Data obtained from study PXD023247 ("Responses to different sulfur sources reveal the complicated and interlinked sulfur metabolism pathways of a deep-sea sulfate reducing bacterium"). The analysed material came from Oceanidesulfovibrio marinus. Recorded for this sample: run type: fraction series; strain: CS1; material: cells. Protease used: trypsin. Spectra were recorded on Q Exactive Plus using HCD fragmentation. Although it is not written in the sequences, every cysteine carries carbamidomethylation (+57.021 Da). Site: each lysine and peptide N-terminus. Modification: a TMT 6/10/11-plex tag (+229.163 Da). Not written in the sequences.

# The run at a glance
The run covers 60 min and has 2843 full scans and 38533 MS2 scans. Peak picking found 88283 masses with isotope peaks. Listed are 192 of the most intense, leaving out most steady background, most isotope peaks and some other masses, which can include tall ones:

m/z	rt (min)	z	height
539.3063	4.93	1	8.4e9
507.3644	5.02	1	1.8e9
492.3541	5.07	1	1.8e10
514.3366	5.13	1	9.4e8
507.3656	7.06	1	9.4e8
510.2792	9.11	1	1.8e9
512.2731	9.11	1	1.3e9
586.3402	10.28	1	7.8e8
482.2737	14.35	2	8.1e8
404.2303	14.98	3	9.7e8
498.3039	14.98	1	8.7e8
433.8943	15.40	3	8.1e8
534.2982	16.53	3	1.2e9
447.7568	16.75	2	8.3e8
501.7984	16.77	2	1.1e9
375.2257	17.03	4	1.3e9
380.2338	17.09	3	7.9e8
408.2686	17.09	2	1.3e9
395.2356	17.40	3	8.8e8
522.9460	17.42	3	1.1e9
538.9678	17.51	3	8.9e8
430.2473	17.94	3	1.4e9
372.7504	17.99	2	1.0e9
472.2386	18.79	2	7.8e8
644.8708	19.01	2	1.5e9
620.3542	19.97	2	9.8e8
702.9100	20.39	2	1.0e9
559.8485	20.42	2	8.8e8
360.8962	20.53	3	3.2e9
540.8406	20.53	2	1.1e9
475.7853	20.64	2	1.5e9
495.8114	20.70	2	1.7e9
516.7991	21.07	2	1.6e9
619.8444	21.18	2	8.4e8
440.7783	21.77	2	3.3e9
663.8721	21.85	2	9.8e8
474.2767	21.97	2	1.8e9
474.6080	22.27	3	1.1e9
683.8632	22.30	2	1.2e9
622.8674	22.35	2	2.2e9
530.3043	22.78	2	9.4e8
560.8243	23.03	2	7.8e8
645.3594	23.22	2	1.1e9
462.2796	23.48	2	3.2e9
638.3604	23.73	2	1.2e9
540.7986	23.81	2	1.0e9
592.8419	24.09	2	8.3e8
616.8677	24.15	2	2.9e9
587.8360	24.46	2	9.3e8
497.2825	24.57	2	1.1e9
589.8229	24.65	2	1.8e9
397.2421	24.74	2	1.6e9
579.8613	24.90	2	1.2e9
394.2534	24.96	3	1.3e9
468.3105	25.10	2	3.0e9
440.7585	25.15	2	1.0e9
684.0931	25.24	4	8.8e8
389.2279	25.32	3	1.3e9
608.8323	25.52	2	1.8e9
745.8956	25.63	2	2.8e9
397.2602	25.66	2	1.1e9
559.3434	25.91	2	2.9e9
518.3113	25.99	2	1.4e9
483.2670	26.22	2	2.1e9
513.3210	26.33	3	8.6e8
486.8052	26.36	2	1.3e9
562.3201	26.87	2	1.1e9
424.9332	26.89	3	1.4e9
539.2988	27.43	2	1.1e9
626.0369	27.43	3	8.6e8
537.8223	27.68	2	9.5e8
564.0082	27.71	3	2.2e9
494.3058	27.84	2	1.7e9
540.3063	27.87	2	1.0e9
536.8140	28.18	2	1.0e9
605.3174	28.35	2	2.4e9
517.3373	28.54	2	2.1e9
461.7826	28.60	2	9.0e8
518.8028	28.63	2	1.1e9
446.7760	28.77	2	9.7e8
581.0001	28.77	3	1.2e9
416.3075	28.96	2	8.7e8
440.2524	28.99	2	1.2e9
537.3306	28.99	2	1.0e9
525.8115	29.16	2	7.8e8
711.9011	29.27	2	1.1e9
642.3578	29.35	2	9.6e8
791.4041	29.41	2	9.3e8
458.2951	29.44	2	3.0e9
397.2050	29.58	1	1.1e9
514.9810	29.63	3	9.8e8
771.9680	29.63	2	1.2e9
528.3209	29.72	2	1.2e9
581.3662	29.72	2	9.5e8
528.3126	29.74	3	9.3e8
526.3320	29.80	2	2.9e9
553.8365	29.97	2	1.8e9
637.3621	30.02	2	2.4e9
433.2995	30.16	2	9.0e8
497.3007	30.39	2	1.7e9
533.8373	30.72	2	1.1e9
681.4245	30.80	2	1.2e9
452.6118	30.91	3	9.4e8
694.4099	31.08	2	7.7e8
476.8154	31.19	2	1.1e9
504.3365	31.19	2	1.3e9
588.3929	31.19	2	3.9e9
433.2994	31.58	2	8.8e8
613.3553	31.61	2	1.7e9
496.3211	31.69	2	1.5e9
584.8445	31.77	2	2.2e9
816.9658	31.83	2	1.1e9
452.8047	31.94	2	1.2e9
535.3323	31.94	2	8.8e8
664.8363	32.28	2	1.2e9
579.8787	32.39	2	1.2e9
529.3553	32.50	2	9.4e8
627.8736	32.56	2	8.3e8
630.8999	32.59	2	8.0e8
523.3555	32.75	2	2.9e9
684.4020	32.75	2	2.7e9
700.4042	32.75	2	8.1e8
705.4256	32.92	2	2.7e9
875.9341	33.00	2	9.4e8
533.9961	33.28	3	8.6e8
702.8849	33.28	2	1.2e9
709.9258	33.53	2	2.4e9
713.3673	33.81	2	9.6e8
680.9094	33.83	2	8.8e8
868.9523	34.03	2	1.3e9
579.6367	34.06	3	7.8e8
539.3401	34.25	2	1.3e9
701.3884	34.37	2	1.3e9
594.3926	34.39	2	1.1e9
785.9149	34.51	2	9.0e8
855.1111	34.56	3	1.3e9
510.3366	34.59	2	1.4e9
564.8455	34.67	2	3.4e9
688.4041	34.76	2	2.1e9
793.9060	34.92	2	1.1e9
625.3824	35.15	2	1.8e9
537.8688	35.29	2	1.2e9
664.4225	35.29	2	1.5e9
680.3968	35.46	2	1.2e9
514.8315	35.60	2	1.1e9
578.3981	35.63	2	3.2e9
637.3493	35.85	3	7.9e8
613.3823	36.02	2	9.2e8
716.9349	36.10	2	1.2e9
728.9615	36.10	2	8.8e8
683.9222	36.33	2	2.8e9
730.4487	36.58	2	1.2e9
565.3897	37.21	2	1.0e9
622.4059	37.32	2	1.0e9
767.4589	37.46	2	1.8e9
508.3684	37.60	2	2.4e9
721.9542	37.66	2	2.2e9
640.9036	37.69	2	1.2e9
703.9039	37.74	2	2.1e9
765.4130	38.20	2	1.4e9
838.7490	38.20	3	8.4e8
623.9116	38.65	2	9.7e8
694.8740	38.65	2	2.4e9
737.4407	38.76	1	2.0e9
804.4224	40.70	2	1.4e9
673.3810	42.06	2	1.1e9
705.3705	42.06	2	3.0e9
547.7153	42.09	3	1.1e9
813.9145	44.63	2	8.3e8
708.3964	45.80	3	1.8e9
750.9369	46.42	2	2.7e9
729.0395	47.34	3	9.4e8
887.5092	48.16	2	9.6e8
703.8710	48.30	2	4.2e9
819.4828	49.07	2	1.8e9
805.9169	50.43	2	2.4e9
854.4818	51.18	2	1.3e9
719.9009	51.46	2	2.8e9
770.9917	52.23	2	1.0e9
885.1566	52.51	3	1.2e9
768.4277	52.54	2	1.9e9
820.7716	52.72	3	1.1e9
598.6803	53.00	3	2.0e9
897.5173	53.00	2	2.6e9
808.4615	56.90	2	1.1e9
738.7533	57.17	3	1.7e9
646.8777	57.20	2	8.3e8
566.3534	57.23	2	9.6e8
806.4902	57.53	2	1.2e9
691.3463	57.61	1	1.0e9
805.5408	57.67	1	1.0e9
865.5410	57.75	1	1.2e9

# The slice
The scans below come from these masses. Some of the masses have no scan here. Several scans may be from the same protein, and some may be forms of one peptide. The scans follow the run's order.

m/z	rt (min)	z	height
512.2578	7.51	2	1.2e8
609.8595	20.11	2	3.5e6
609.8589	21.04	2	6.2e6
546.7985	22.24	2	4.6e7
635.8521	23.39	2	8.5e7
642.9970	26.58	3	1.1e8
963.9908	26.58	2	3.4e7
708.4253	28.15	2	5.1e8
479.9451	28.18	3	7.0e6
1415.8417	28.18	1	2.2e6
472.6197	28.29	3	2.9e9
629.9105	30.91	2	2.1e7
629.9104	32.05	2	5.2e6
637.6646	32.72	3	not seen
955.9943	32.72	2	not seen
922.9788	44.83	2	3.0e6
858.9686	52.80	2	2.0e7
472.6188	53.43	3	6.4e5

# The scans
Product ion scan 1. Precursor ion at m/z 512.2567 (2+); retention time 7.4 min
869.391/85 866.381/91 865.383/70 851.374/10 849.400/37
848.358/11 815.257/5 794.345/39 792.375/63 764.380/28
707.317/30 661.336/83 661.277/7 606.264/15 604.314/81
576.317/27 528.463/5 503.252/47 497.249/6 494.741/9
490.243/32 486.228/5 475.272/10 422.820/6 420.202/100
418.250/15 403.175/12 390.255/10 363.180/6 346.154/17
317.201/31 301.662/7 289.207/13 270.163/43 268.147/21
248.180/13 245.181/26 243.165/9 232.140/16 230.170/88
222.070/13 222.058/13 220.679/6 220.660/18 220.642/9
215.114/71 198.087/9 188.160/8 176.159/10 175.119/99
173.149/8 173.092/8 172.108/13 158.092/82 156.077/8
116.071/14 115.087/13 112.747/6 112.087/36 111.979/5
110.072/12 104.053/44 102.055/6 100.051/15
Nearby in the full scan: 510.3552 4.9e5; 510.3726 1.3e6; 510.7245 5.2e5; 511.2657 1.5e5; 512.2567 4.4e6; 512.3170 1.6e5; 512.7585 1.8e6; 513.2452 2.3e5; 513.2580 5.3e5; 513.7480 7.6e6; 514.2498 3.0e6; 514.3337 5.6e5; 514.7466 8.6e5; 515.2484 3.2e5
Likeliest peptide: STGEGMGR
Posterior probability: 99%
Fragment matches:
869.391/85(?) 866.381/91(?) 865.383/70(?) 851.374/10(?) 849.400/37(b7)
848.358/11(?) 815.257/5(?) 794.345/39(?) 792.375/63(b6) 764.380/28(a6)
707.317/30(y7) 661.336/83(b5) 661.277/7(?) 606.264/15(y6) 604.314/81(b4)
576.317/27(a4) 528.463/5(?) 503.252/47(prec-18^2) 497.249/6(?) 494.741/9(?)
490.243/32(?) 486.228/5(?) 475.272/10(b3) 422.820/6(?) 420.202/100(y4)
418.250/15(b2) 403.175/12(y4-17) 390.255/10(a2) 363.180/6(y3) 346.154/17(y3-17)
317.201/31(b1) 301.662/7(?) 289.207/13(a1) 270.163/43(?) 268.147/21(?)
248.180/13(?) 245.181/26(?) 243.165/9(?) 232.140/16(y2) 230.170/88(cleaved tag)
222.070/13(?) 222.058/13(?) 220.679/6(?) 220.660/18(?) 220.642/9(?)
215.114/71(y2-17) 198.087/9(?) 188.160/8(?) 176.159/10(?) 175.119/99(y1)
173.149/8(?) 173.092/8(?) 172.108/13(?) 158.092/82(y1-17) 156.077/8(?)
116.071/14(?) 115.087/13(?) 112.747/6(?) 112.087/36(imm. R-17) 111.979/5(?)
110.072/12(?) 104.053/44(imm. M) 102.055/6(imm. E) 100.051/15(?)

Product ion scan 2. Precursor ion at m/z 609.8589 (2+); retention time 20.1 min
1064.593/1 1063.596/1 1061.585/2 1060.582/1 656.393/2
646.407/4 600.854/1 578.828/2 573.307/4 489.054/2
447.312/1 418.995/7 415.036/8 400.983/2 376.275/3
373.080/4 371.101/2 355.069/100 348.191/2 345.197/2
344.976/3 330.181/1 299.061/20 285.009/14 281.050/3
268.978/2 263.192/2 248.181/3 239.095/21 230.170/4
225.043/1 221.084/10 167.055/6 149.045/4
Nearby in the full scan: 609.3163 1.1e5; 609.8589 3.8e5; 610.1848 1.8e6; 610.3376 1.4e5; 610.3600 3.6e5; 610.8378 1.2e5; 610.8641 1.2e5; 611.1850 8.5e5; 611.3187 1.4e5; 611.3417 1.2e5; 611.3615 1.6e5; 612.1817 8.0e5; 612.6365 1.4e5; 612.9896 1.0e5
Likeliest peptide: N(deam)LDGAAAK
Posterior probability: 60%
Fragment matches:
1064.593/1(?) 1063.596/1(?) 1061.585/2(?) 1060.582/1(?) 656.393/2(?)
646.407/4(y5) 600.854/1(prec-18^2) 578.828/2(?) 573.307/4(b3) 489.054/2(?)
447.312/1(y2) 418.995/7(?) 415.036/8(?) 400.983/2(?) 376.275/3(y1)
373.080/4(?) 371.101/2(?) 355.069/100(?) 348.191/2(?) 345.197/2(b1)
344.976/3(?) 330.181/1(?) 299.061/20(?) 285.009/14(?) 281.050/3(?)
268.978/2(?) 263.192/2(?) 248.181/3(?) 239.095/21(?) 230.170/4(cleaved tag)
225.043/1(?) 221.084/10(?) 167.055/6(?) 149.045/4(?)

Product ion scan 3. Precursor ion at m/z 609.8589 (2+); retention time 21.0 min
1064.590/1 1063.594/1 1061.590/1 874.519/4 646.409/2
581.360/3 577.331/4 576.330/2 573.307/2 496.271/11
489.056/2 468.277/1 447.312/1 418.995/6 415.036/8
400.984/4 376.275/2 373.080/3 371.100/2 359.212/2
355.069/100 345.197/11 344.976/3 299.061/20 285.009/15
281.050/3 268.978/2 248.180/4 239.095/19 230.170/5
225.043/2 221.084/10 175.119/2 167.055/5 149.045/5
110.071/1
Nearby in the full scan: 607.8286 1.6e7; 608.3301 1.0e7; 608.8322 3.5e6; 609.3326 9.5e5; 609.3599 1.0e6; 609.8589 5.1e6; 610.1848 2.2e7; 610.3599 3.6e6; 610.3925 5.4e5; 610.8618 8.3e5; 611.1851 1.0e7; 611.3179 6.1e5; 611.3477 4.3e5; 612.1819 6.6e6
Likeliest peptide: N(deam)LDGAAAK
Posterior probability: 60%
Fragment matches:
1064.590/1(?) 1063.594/1(?) 1061.590/1(?) 874.519/4(y7) 646.409/2(y5)
581.360/3(?) 577.331/4(?) 576.330/2(?) 573.307/2(b3) 496.271/11(?)
489.056/2(?) 468.277/1(?) 447.312/1(y2) 418.995/6(?) 415.036/8(?)
400.984/4(?) 376.275/2(y1) 373.080/3(?) 371.100/2(?) 359.212/2(?)
355.069/100(?) 345.197/11(b1) 344.976/3(?) 299.061/20(?) 285.009/15(?)
281.050/3(?) 268.978/2(?) 248.180/4(?) 239.095/19(?) 230.170/5(cleaved tag)
225.043/2(?) 221.084/10(?) 175.119/2(?) 167.055/5(?) 149.045/5(?)
110.071/1(?)

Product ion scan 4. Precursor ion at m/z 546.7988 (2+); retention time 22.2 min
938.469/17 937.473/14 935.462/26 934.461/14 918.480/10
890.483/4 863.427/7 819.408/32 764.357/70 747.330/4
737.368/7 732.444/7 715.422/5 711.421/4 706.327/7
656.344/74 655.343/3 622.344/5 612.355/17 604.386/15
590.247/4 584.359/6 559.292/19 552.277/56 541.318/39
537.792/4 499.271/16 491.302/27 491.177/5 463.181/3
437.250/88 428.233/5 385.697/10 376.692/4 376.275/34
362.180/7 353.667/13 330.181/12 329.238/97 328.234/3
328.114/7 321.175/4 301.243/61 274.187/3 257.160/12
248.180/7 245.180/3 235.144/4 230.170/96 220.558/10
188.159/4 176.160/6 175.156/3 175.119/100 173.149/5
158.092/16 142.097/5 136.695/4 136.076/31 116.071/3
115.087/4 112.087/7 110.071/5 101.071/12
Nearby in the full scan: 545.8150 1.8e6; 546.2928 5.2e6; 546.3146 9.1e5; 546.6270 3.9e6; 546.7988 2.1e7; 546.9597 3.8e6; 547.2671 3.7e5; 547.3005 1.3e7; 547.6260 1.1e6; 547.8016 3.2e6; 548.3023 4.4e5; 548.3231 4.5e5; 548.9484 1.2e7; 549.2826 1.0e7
Likeliest peptide: VPDDYVR
Posterior probability: 95%
Fragment matches:
938.469/17(?) 937.473/14(?) 935.462/26(?) 934.461/14(?) 918.480/10(b6)
890.483/4(a6) 863.427/7(?) 819.408/32(b5) 764.357/70(y6) 747.330/4(y6-17)
737.368/7(?) 732.444/7(?) 715.422/5(?) 711.421/4(?) 706.327/7(?)
656.344/74(b4) 655.343/3(?) 622.344/5(?) 612.355/17(?) 604.386/15(?)
590.247/4(int(PDDYV)) 584.359/6(?) 559.292/19(?) 552.277/56(y4) 541.318/39(b3)
537.792/4(prec-18^2) 499.271/16(?) 491.302/27(?) 491.177/5(int(PDDY)) 463.181/3(?)
437.250/88(y3) 428.233/5(?) 385.697/10(?) 376.692/4(?) 376.275/34(?)
362.180/7(?) 353.667/13(?) 330.181/12(?) 329.238/97(b1) 328.234/3(?)
328.114/7(int(PDD)) 321.175/4(?) 301.243/61(a1) 274.187/3(y2) 257.160/12(y2-17)
248.180/7(?) 245.180/3(?) 235.144/4(?) 230.170/96(cleaved tag) 220.558/10(?)
188.159/4(?) 176.160/6(?) 175.156/3(?) 175.119/100(y1) 173.149/5(?)
158.092/16(y1-17) 142.097/5(?) 136.695/4(?) 136.076/31(imm. Y) 116.071/3(?)
115.087/4(?) 112.087/7(imm. R-17) 110.071/5(?) 101.071/12(?)

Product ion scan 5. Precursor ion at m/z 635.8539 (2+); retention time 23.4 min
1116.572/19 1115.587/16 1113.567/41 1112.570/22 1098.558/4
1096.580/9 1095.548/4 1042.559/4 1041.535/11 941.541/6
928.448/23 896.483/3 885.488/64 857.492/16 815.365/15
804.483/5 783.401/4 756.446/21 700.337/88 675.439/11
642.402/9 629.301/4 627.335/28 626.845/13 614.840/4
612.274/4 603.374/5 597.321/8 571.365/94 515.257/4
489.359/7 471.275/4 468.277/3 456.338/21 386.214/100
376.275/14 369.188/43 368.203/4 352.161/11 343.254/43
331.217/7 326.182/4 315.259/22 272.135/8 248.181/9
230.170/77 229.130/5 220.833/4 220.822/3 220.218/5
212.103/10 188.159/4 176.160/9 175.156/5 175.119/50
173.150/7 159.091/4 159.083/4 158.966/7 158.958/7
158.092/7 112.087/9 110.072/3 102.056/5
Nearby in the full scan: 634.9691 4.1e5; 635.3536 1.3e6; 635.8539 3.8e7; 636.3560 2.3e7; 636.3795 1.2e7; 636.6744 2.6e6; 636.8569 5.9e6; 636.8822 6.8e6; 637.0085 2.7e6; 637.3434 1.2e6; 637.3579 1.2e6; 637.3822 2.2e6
Likeliest peptide: LLDANEPNR
Posterior probability: 99%
Fragment matches:
1116.572/19(?) 1115.587/16(?) 1113.567/41(?) 1112.570/22(?) 1098.558/4(?)
1096.580/9(b8) 1095.548/4(?) 1042.559/4(?) 1041.535/11(?) 941.541/6(?)
928.448/23(y8) 896.483/3(?) 885.488/64(b6) 857.492/16(a6) 815.365/15(y7)
804.483/5(?) 783.401/4(?) 756.446/21(b5) 700.337/88(y6) 675.439/11(?)
642.402/9(b4) 629.301/4(y5) 627.335/28(prec-17^2) 626.845/13(prec-18^2) 614.840/4(?)
612.274/4(y5-17) 603.374/5(?) 597.321/8(?) 571.365/94(b3) 515.257/4(y4)
489.359/7(?) 471.275/4(?) 468.277/3(?) 456.338/21(b2) 386.214/100(y3)
376.275/14(?) 369.188/43(y3-17) 368.203/4(y3-18) 352.161/11(?) 343.254/43(b1)
331.217/7(?) 326.182/4(?) 315.259/22(a1) 272.135/8(y2-17) 248.181/9(?)
230.170/77(cleaved tag) 229.130/5(?) 220.833/4(?) 220.822/3(?) 220.218/5(?)
212.103/10(int(PN)) 188.159/4(?) 176.160/9(?) 175.156/5(?) 175.119/50(y1)
173.150/7(?) 159.091/4(?) 159.083/4(?) 158.966/7(?) 158.958/7(?)
158.092/7(y1-17) 112.087/9(imm. R-17) 110.072/3(?) 102.056/5(imm. E)

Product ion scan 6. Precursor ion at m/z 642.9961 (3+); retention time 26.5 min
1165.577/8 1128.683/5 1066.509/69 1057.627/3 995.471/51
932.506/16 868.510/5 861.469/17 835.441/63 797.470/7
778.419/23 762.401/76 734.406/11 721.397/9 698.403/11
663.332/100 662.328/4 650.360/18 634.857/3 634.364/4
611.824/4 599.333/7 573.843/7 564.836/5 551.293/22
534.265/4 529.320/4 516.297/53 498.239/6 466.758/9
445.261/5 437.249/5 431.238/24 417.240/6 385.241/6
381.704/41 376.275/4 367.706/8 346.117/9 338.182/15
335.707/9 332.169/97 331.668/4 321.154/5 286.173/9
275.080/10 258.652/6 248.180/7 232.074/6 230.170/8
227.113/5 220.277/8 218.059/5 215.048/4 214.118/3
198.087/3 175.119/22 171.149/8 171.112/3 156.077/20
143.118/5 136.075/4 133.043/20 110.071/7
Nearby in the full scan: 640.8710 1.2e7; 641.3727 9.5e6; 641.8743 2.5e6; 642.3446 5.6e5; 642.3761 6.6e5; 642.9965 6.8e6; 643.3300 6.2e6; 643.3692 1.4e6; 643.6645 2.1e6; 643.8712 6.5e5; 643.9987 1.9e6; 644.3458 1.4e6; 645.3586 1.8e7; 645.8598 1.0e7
Likeliest peptide: TNAM(ox)VVACGGAVNVYR
Posterior probability: 99%
Fragment matches:
1165.577/8(y11) 1128.683/5(?) 1066.509/69(y10) 1057.627/3(?) 995.471/51(y9)
932.506/16(b7) 868.510/5(b7-64) 861.469/17(b6) 835.441/63(y8) 797.470/7(b6-64)
778.419/23(y7) 762.401/76(b5) 734.406/11(a5) 721.397/9(y6) 698.403/11(b5-64)
663.332/100(b4) 662.328/4(?) 650.360/18(y5) 634.857/3(?) 634.364/4(?)
611.824/4(?) 599.333/7(b4-64) 573.843/7(?) 564.836/5(?) 551.293/22(y4)
534.265/4(y4-17) 529.320/4(?) 516.297/53(b3) 498.239/6(y9^2) 466.758/9(?)
445.261/5(b2) 437.249/5(y3) 431.238/24(?) 417.240/6(?) 385.241/6(?)
381.704/41(?) 376.275/4(?) 367.706/8(?) 346.117/9(int(ACGG)) 338.182/15(y2)
335.707/9(?) 332.169/97(?) 331.668/4(?) 321.154/5(y2-17) 286.173/9(?)
275.080/10(int(CGG)) 258.652/6(?) 248.180/7(?) 232.074/6(int(AC)) 230.170/8(cleaved tag)
227.113/5(?) 220.277/8(?) 218.059/5(int(CG)) 215.048/4(?) 214.118/3(int(VN))
198.087/3(?) 175.119/22(y1) 171.149/8(?) 171.112/3(int(VA)) 156.077/20(?)
143.118/5(int(VA-28)) 136.075/4(imm. Y) 133.043/20(imm. C(cam)) 110.071/7(?)

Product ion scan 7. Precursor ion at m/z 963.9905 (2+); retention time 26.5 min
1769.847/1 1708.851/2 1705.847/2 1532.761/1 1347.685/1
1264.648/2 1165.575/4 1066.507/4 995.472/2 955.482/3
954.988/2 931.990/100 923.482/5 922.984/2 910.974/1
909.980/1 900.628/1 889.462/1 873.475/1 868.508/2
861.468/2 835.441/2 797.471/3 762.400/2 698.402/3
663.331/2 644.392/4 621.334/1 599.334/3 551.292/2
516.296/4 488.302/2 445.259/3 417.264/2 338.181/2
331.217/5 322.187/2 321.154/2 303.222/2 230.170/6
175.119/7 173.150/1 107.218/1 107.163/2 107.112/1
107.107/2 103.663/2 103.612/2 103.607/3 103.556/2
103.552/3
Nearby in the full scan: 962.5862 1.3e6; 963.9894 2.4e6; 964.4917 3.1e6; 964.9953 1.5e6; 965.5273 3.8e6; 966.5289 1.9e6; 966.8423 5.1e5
The same neutral mass as scan 6, in a different charge state and at about the same time. The peaks in common include scan 6's b6, y1, y2, y4, y8, y9, y10 and y11.
Likeliest peptide: TNAM(ox)VVACGGAVNVYR
Posterior probability: 99%
Fragment matches:
1769.847/1(?) 1708.851/2(?) 1705.847/2(?) 1532.761/1(y15-64) 1347.685/1(y13-64)
1264.648/2(y12) 1165.575/4(y11) 1066.507/4(y10) 995.472/2(y9) 955.482/3(prec-17^2)
954.988/2(prec-18^2) 931.990/100(prec-64^2) 923.482/5(?) 922.984/2(?) 910.974/1(?)
909.980/1(?) 900.628/1(?) 889.462/1(?) 873.475/1(?) 868.508/2(b7-64)
861.468/2(b6) 835.441/2(y8) 797.471/3(b6-64) 762.400/2(b5) 698.402/3(b5-64)
663.331/2(b4) 644.392/4(?) 621.334/1(?) 599.334/3(b4-64) 551.292/2(y4)
516.296/4(b3) 488.302/2(a3) 445.259/3(b2) 417.264/2(a2) 338.181/2(y2)
331.217/5(b1) 322.187/2(?) 321.154/2(y2-17) 303.222/2(a1) 230.170/6(cleaved tag)
175.119/7(y1) 173.150/1(?) 107.218/1(?) 107.163/2(?) 107.112/1(?)
107.107/2(?) 103.663/2(?) 103.612/2(?) 103.607/3(?) 103.556/2(?)
103.552/3(?)

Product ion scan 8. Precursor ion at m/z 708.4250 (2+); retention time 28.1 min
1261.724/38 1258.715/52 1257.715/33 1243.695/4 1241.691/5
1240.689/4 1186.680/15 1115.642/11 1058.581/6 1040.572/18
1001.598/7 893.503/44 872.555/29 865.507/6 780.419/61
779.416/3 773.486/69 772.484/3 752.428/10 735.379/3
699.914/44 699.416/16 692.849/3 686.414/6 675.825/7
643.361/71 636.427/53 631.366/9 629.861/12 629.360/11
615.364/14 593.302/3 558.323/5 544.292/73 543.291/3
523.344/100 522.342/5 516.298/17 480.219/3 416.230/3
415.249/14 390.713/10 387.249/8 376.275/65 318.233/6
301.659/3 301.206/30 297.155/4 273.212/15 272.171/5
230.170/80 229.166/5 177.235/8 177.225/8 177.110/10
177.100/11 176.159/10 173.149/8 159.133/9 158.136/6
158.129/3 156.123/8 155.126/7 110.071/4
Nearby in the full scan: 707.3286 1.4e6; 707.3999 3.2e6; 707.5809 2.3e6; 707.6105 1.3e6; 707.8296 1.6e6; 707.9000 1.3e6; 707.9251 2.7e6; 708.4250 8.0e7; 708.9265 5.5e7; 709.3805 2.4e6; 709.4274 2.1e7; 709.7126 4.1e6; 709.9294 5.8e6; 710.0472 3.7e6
Likeliest peptide: ANEVHIFK
Posterior probability: 99%
Fragment matches:
1261.724/38(?) 1258.715/52(?) 1257.715/33(?) 1243.695/4(?) 1241.691/5(?)
1240.689/4(?) 1186.680/15(?) 1115.642/11(y7) 1058.581/6(?) 1040.572/18(b7)
1001.598/7(y6) 893.503/44(b6) 872.555/29(y5) 865.507/6(a6) 780.419/61(b5)
779.416/3(?) 773.486/69(y4) 772.484/3(?) 752.428/10(a5) 735.379/3(?)
699.914/44(prec-17^2) 699.416/16(prec-18^2) 692.849/3(?) 686.414/6(?) 675.825/7(?)
643.361/71(b4) 636.427/53(y3) 631.366/9(?) 629.861/12(?) 629.360/11(?)
615.364/14(a4) 593.302/3(?) 558.323/5(y7^2) 544.292/73(b3) 543.291/3(?)
523.344/100(y2) 522.342/5(?) 516.298/17(a3) 480.219/3(int(NEVH)) 416.230/3(?)
415.249/14(b2) 390.713/10(b5^2) 387.249/8(y4^2) 376.275/65(y1) 318.233/6(?)
301.659/3(?) 301.206/30(b1) 297.155/4(?) 273.212/15(a1) 272.171/5(?)
230.170/80(cleaved tag) 229.166/5(?) 177.235/8(?) 177.225/8(?) 177.110/10(?)
177.100/11(?) 176.159/10(?) 173.149/8(?) 159.133/9(?) 158.136/6(?)
158.129/3(?) 156.123/8(?) 155.126/7(?) 110.071/4(imm. H)

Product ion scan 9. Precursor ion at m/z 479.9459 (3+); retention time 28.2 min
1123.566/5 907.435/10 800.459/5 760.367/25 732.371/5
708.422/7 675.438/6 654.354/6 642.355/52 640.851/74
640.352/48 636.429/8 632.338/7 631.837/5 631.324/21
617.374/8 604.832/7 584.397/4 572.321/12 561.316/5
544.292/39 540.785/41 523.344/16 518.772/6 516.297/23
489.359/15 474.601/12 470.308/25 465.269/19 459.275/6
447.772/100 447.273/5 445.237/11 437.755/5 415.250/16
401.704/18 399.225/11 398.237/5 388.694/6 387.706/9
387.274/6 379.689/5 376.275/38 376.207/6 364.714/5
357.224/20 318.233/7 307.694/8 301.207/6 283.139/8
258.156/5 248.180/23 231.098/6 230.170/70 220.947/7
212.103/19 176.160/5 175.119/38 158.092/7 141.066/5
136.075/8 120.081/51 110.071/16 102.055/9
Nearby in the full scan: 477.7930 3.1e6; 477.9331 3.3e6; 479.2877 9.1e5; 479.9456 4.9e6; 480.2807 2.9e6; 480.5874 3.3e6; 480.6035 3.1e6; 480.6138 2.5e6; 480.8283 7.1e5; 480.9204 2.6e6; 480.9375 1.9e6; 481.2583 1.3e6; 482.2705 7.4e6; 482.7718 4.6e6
Likeliest peptide: unknown

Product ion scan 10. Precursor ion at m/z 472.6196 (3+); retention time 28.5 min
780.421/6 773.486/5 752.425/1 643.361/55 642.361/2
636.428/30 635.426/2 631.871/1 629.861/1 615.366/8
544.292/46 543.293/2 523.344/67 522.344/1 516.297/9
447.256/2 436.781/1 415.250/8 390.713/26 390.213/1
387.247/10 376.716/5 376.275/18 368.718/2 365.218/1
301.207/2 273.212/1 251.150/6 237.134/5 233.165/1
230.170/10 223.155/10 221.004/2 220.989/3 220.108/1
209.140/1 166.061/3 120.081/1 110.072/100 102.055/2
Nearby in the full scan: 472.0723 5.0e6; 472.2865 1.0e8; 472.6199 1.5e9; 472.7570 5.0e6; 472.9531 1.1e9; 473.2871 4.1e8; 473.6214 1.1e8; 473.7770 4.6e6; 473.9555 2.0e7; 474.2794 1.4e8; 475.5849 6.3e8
Same neutral mass as scan 8, in a different charge state and at about the same time. Recurring here: scan 8's b4, b5, b5^2, y1, y2, y3, y4 and y4^2.
Likeliest peptide: ANEVHIFK
Posterior probability: 99%
Fragment matches:
780.421/6(b5) 773.486/5(y4) 752.425/1(a5) 643.361/55(b4) 642.361/2(?)
636.428/30(y3) 635.426/2(?) 631.871/1(?) 629.861/1(?) 615.366/8(a4)
544.292/46(b3) 543.293/2(?) 523.344/67(y2) 522.344/1(?) 516.297/9(a3)
447.256/2(b6^2) 436.781/1(y5^2) 415.250/8(b2) 390.713/26(b5^2) 390.213/1(?)
387.247/10(y4^2) 376.716/5(?) 376.275/18(y1) 368.718/2(?) 365.218/1(?)
301.207/2(b1) 273.212/1(a1) 251.150/6(int(HI)) 237.134/5(int(VH)) 233.165/1(?)
230.170/10(cleaved tag) 223.155/10(int(HI-28)) 221.004/2(?) 220.989/3(?) 220.108/1(?)
209.140/1(int(VH-28)) 166.061/3(?) 120.081/1(imm. F) 110.072/100(imm. H) 102.055/2(imm. E)

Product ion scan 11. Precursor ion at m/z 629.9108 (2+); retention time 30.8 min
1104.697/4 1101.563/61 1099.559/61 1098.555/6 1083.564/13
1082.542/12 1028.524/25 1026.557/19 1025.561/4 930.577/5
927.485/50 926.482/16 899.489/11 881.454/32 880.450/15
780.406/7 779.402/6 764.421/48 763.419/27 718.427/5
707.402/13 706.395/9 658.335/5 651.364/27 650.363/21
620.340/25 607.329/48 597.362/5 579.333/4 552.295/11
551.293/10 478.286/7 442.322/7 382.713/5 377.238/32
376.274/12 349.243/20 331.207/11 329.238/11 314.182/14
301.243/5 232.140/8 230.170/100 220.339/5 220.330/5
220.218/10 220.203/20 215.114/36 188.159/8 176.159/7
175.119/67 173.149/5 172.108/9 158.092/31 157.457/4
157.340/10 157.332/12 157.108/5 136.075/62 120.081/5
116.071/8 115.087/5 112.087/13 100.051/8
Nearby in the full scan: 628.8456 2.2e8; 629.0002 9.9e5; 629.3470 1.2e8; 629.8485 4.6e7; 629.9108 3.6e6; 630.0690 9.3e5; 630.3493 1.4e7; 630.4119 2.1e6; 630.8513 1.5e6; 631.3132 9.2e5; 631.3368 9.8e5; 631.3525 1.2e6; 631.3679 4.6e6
Likeliest peptide: VIVAEAAK
Posterior probability: 90%
Fragment matches:
1104.697/4(?) 1101.563/61(?) 1099.559/61(?) 1098.555/6(?) 1083.564/13(?)
1082.542/12(?) 1028.524/25(?) 1026.557/19(?) 1025.561/4(?) 930.577/5(y7)
927.485/50(?) 926.482/16(?) 899.489/11(?) 881.454/32(?) 880.450/15(?)
780.406/7(?) 779.402/6(?) 764.421/48(?) 763.419/27(?) 718.427/5(y5)
707.402/13(?) 706.395/9(?) 658.335/5(?) 651.364/27(?) 650.363/21(?)
620.340/25(?) 607.329/48(?) 597.362/5(?) 579.333/4(?) 552.295/11(?)
551.293/10(?) 478.286/7(?) 442.322/7(b2) 382.713/5(?) 377.238/32(?)
376.274/12(y1) 349.243/20(?) 331.207/11(?) 329.238/11(b1) 314.182/14(?)
301.243/5(a1) 232.140/8(?) 230.170/100(cleaved tag) 220.339/5(?) 220.330/5(?)
220.218/10(?) 220.203/20(?) 215.114/36(?) 188.159/8(?) 176.159/7(?)
175.119/67(?) 173.149/5(?) 172.108/9(?) 158.092/31(?) 157.457/4(?)
157.340/10(?) 157.332/12(?) 157.108/5(?) 136.075/62(?) 120.081/5(?)
116.071/8(?) 115.087/5(?) 112.087/13(?) 100.051/8(?)
Probably co-isolated: FTEVGYVGR (2+), giving 175.119 (y1); 232.140 (y2); 331.207 (y3); 478.286 (b2); 551.293 (y5); 607.329 (b3); 650.363 (y6); 706.395 (b4); 763.419 (b5); 779.402 (y7); 880.450 (y8); 926.482 (b6)

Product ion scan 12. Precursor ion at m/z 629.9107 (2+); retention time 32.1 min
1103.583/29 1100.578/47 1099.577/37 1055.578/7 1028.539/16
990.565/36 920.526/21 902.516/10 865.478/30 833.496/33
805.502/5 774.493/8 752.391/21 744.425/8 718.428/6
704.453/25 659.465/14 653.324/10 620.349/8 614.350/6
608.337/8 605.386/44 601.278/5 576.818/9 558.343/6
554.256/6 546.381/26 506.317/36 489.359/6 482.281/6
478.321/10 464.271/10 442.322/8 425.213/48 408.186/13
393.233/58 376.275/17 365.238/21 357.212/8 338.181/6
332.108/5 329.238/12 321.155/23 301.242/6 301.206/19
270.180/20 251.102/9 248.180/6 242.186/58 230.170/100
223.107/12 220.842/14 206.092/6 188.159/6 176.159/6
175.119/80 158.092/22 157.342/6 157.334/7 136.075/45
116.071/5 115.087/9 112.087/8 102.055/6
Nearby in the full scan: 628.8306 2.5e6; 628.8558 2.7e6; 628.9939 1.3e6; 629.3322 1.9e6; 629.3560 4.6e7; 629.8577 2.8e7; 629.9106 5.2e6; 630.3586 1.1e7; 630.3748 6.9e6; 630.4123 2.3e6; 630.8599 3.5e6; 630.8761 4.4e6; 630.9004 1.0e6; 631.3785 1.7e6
Same precursor as scan 11. Recurring here: that scan's b1, b2, y1 and y5.
Likeliest peptide: VIVAEAAK
Posterior probability: 90%
Fragment matches:
1103.583/29(?) 1100.578/47(?) 1099.577/37(?) 1055.578/7(?) 1028.539/16(?)
990.565/36(?) 920.526/21(?) 902.516/10(?) 865.478/30(?) 833.496/33(?)
805.502/5(?) 774.493/8(?) 752.391/21(?) 744.425/8(?) 718.428/6(y5)
704.453/25(?) 659.465/14(?) 653.324/10(?) 620.349/8(?) 614.350/6(?)
608.337/8(?) 605.386/44(?) 601.278/5(?) 576.818/9(?) 558.343/6(?)
554.256/6(?) 546.381/26(?) 506.317/36(?) 489.359/6(?) 482.281/6(?)
478.321/10(?) 464.271/10(?) 442.322/8(b2) 425.213/48(?) 408.186/13(?)
393.233/58(?) 376.275/17(y1) 365.238/21(?) 357.212/8(?) 338.181/6(?)
332.108/5(?) 329.238/12(b1) 321.155/23(?) 301.242/6(a1) 301.206/19(?)
270.180/20(?) 251.102/9(?) 248.180/6(?) 242.186/58(?) 230.170/100(cleaved tag)
223.107/12(?) 220.842/14(?) 206.092/6(?) 188.159/6(?) 176.159/6(?)
175.119/80(?) 158.092/22(?) 157.342/6(?) 157.334/7(?) 136.075/45(?)
116.071/5(?) 115.087/9(?) 112.087/8(?) 102.055/6(imm. E)
Probably co-isolated: YIVVESYR (2+), giving 175.119 (y1); 338.181 (y2); 425.213 (y3); 506.317 (b2); 554.256 (y4); 605.386 (b3); 653.324 (y5); 704.453 (b4); 752.391 (y6); 833.496 (b5); 865.478 (y7); 920.526 (b6)

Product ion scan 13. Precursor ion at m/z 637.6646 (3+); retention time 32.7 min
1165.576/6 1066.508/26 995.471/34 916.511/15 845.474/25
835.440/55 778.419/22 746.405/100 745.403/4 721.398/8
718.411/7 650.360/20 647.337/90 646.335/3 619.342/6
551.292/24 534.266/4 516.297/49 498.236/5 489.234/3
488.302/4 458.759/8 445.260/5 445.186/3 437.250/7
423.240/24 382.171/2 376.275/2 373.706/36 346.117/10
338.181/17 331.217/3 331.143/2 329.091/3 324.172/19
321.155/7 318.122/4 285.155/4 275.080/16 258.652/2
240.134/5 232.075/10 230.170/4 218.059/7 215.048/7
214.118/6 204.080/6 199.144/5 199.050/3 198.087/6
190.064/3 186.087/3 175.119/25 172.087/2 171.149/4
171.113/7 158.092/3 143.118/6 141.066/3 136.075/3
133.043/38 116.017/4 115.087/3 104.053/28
Against scan 7, this peptide measures about 15.99 Da lighter. Recurring here: that scan's b3, y1, y2, y4, y8, y9, y10 and y11. Shifted by that mass: scan 7's b4 to 647.337, b5 to 746.405, b6 to 845.474.
Likeliest peptide: TNAMVVACGGAVNVYR
Posterior probability: 99%
Fragment matches:
1165.576/6(y11) 1066.508/26(y10) 995.471/34(y9) 916.511/15(b7) 845.474/25(b6)
835.440/55(y8) 778.419/22(y7) 746.405/100(b5) 745.403/4(?) 721.398/8(y6)
718.411/7(a5) 650.360/20(y5) 647.337/90(b4) 646.335/3(?) 619.342/6(a4)
551.292/24(y4) 534.266/4(y4-17) 516.297/49(b3) 498.236/5(y9^2) 489.234/3(?)
488.302/4(a3) 458.759/8(?) 445.260/5(b2) 445.186/3(?) 437.250/7(y3)
423.240/24(?) 382.171/2(?) 376.275/2(?) 373.706/36(?) 346.117/10(int(ACGG))
338.181/17(y2) 331.217/3(b1) 331.143/2(int(VAC)) 329.091/3(?) 324.172/19(?)
321.155/7(y2-17) 318.122/4(?) 285.155/4(int(AVN)) 275.080/16(int(CGG)) 258.652/2(?)
240.134/5(?) 232.075/10(int(AC)) 230.170/4(cleaved tag) 218.059/7(int(CG)) 215.048/7(?)
214.118/6(int(VN)) 204.080/6(int(AC-28)) 199.144/5(int(VV)) 199.050/3(?) 198.087/6(?)
190.064/3(int(CG-28)) 186.087/3(int(NA)) 175.119/25(y1) 172.087/2(?) 171.149/4(int(VV-28))
171.113/7(int(VA)) 158.092/3(y1-17) 143.118/6(int(VA-28)) 141.066/3(?) 136.075/3(imm. Y)
133.043/38(imm. C(cam)) 116.017/4(?) 115.087/3(?) 104.053/28(imm. M)

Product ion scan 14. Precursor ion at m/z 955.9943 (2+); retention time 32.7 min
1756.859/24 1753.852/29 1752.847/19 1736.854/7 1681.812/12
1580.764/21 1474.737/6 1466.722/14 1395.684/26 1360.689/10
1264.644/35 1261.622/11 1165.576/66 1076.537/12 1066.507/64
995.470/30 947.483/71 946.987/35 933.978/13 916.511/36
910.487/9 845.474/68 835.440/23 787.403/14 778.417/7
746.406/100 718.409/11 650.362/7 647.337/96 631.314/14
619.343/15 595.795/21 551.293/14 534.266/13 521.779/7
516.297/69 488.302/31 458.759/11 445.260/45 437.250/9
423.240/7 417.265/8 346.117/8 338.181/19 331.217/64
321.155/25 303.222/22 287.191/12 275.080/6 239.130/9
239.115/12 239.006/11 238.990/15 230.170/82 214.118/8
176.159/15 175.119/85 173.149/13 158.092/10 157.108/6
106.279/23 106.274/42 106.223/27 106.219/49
The same neutral mass as scan 13, in a different charge state and at about the same time. The peaks in common include that scan's y3, y4, y5, y7, y8, y9, y10 and y11.
Likeliest peptide: TNAMVVACGGAVNVYR
Posterior probability: 99%
Fragment matches:
1756.859/24(?) 1753.852/29(?) 1752.847/19(?) 1736.854/7(b15) 1681.812/12(?)
1580.764/21(y15) 1474.737/6(b13) 1466.722/14(y14) 1395.684/26(y13) 1360.689/10(b12)
1264.644/35(y12) 1261.622/11(b11) 1165.576/66(y11) 1076.537/12(b8) 1066.507/64(y10)
995.470/30(y9) 947.483/71(prec-17^2) 946.987/35(prec-18^2) 933.978/13(?) 916.511/36(b7)
910.487/9(?) 845.474/68(b6) 835.440/23(y8) 787.403/14(?) 778.417/7(y7)
746.406/100(b5) 718.409/11(a5) 650.362/7(y5) 647.337/96(b4) 631.314/14(?)
619.343/15(a4) 595.795/21(?) 551.293/14(y4) 534.266/13(y4-17) 521.779/7(?)
516.297/69(b3) 488.302/31(a3) 458.759/11(?) 445.260/45(b2) 437.250/9(y3)
423.240/7(?) 417.265/8(a2) 346.117/8(int(ACGG)) 338.181/19(y2) 331.217/64(b1)
321.155/25(y2-17) 303.222/22(a1) 287.191/12(?) 275.080/6(int(CGG)) 239.130/9(?)
239.115/12(?) 239.006/11(?) 238.990/15(?) 230.170/82(cleaved tag) 214.118/8(int(VN))
176.159/15(?) 175.119/85(y1) 173.149/13(?) 158.092/10(y1-17) 157.108/6(y1-18)
106.279/23(?) 106.274/42(?) 106.223/27(?) 106.219/49(?)

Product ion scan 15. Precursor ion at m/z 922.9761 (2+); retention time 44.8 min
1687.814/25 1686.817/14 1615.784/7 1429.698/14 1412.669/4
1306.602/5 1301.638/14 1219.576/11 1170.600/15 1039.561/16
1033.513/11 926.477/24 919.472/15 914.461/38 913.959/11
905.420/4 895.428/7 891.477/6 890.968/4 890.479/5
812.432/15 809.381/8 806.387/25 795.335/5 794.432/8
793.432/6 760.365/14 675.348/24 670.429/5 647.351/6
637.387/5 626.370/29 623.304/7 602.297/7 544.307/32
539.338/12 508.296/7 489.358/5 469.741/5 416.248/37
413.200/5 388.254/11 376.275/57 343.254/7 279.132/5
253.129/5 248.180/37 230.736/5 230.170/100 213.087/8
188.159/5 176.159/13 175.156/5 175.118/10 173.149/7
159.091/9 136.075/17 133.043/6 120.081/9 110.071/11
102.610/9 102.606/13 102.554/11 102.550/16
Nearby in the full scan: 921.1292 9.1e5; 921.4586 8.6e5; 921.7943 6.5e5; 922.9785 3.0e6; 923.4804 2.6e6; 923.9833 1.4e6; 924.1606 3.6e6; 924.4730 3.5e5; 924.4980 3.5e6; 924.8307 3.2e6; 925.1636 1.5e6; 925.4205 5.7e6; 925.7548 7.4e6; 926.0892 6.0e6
Likeliest peptide: WQMMINGESYK
Posterior probability: 99%
Fragment matches:
1687.814/25(?) 1686.817/14(?) 1615.784/7(?) 1429.698/14(y10) 1412.669/4(y10-17)
1306.602/5(b9) 1301.638/14(y9) 1219.576/11(b8) 1170.600/15(y8) 1039.561/16(y7)
1033.513/11(b6) 926.477/24(y6) 919.472/15(b5) 914.461/38(prec-17^2) 913.959/11(?)
905.420/4(?) 895.428/7(?) 891.477/6(a5) 890.968/4(?) 890.479/5(?)
812.432/15(y5) 809.381/8(?) 806.387/25(b4) 795.335/5(?) 794.432/8(?)
793.432/6(?) 760.365/14(?) 675.348/24(b3) 670.429/5(?) 647.351/6(a3)
637.387/5(?) 626.370/29(y3) 623.304/7(?) 602.297/7(?) 544.307/32(b2)
539.338/12(y2) 508.296/7(?) 489.358/5(?) 469.741/5(?) 416.248/37(b1)
413.200/5(?) 388.254/11(a1) 376.275/57(y1) 343.254/7(?) 279.132/5(?)
253.129/5(?) 248.180/37(?) 230.736/5(?) 230.170/100(cleaved tag) 213.087/8(?)
188.159/5(?) 176.159/13(?) 175.156/5(?) 175.118/10(?) 173.149/7(?)
159.091/9(imm. W) 136.075/17(imm. Y) 133.043/6(?) 120.081/9(?) 110.071/11(?)
102.610/9(?) 102.606/13(?) 102.554/11(?) 102.550/16(?)

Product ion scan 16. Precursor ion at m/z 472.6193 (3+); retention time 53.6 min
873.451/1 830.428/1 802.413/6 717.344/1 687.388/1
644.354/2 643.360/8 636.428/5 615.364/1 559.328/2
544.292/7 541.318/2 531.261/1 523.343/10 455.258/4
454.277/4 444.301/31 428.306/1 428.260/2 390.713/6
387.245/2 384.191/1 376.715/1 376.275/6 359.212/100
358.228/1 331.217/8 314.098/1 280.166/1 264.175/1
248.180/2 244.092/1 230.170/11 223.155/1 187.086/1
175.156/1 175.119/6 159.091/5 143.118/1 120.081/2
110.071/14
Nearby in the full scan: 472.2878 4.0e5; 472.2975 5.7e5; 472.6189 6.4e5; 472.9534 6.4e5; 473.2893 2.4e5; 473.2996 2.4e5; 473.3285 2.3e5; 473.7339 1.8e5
Same neutral mass as scan 8, at another charge, but 26 min later. Shared peaks include that scan's b3, b4, b5^2, y1, y2, y3 and y4^2.
Likeliest peptide: ANEVHIFK
Posterior probability: 99%
Fragment matches:
873.451/1(?) 830.428/1(?) 802.413/6(?) 717.344/1(?) 687.388/1(?)
644.354/2(?) 643.360/8(b4) 636.428/5(y3) 615.364/1(a4) 559.328/2(?)
544.292/7(b3) 541.318/2(?) 531.261/1(?) 523.343/10(y2) 455.258/4(?)
454.277/4(?) 444.301/31(?) 428.306/1(?) 428.260/2(?) 390.713/6(b5^2)
387.245/2(y4^2) 384.191/1(?) 376.715/1(?) 376.275/6(y1) 359.212/100(?)
358.228/1(?) 331.217/8(?) 314.098/1(?) 280.166/1(?) 264.175/1(?)
248.180/2(?) 244.092/1(?) 230.170/11(cleaved tag) 223.155/1(?) 187.086/1(?)
175.156/1(?) 175.119/6(?) 159.091/5(?) 143.118/1(?) 120.081/2(imm. F)
110.071/14(imm. H)

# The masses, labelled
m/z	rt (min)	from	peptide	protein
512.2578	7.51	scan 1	STGEGMGR	Adenylyl-sulfate reductase subunit alpha (A0A6P1ZPA3)
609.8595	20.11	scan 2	N(deam)LDGAAAK (uncertain)	Adenylyl-sulfate reductase subunit alpha (A0A6P1ZPA3), if the peptide is right
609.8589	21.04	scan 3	N(deam)LDGAAAK (uncertain)	Adenylyl-sulfate reductase subunit alpha (A0A6P1ZPA3), if the peptide is right
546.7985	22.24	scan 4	VPDDYVR	Adenylyl-sulfate reductase subunit alpha (A0A6P1ZPA3)
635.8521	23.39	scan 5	LLDANEPNR	Adenylyl-sulfate reductase subunit alpha (A0A6P1ZPA3)
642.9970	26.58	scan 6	TNAM(ox)VVACGGAVNVYR	Adenylyl-sulfate reductase subunit alpha (A0A6P1ZPA3)
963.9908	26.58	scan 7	TNAM(ox)VVACGGAVNVYR	Adenylyl-sulfate reductase subunit alpha (A0A6P1ZPA3)
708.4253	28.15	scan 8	ANEVHIFK	Adenylyl-sulfate reductase subunit alpha (A0A6P1ZPA3)
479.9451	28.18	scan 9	unknown	-
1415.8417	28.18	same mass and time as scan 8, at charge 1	ANEVHIFK	Adenylyl-sulfate reductase subunit alpha (A0A6P1ZPA3)
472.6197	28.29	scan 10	ANEVHIFK	Adenylyl-sulfate reductase subunit alpha (A0A6P1ZPA3)
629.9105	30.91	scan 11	VIVAEAAK	Adenylyl-sulfate reductase subunit alpha (A0A6P1ZPA3)
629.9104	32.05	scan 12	VIVAEAAK	Adenylyl-sulfate reductase subunit alpha (A0A6P1ZPA3)
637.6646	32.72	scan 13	TNAMVVACGGAVNVYR	Adenylyl-sulfate reductase subunit alpha (A0A6P1ZPA3)
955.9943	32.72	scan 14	TNAMVVACGGAVNVYR	Adenylyl-sulfate reductase subunit alpha (A0A6P1ZPA3)
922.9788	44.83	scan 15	WQMMINGESYK	Adenylyl-sulfate reductase subunit alpha (A0A6P1ZPA3)
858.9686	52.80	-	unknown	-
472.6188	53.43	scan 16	ANEVHIFK	Adenylyl-sulfate reductase subunit alpha (A0A6P1ZPA3)

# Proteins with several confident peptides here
- Scans 1, 4, 5, 6, 7, 8, 10, 11, 12, 13, 14, 15 and 16: 7 peptides of Adenylyl-sulfate reductase subunit alpha (DQK91_00230, A0A6P1ZPA3). These scans cover residues 85-91, 161-179, 197-205, 216-239 and 242-249 of its 664 residues. Scans 2 and 3 may belong here too.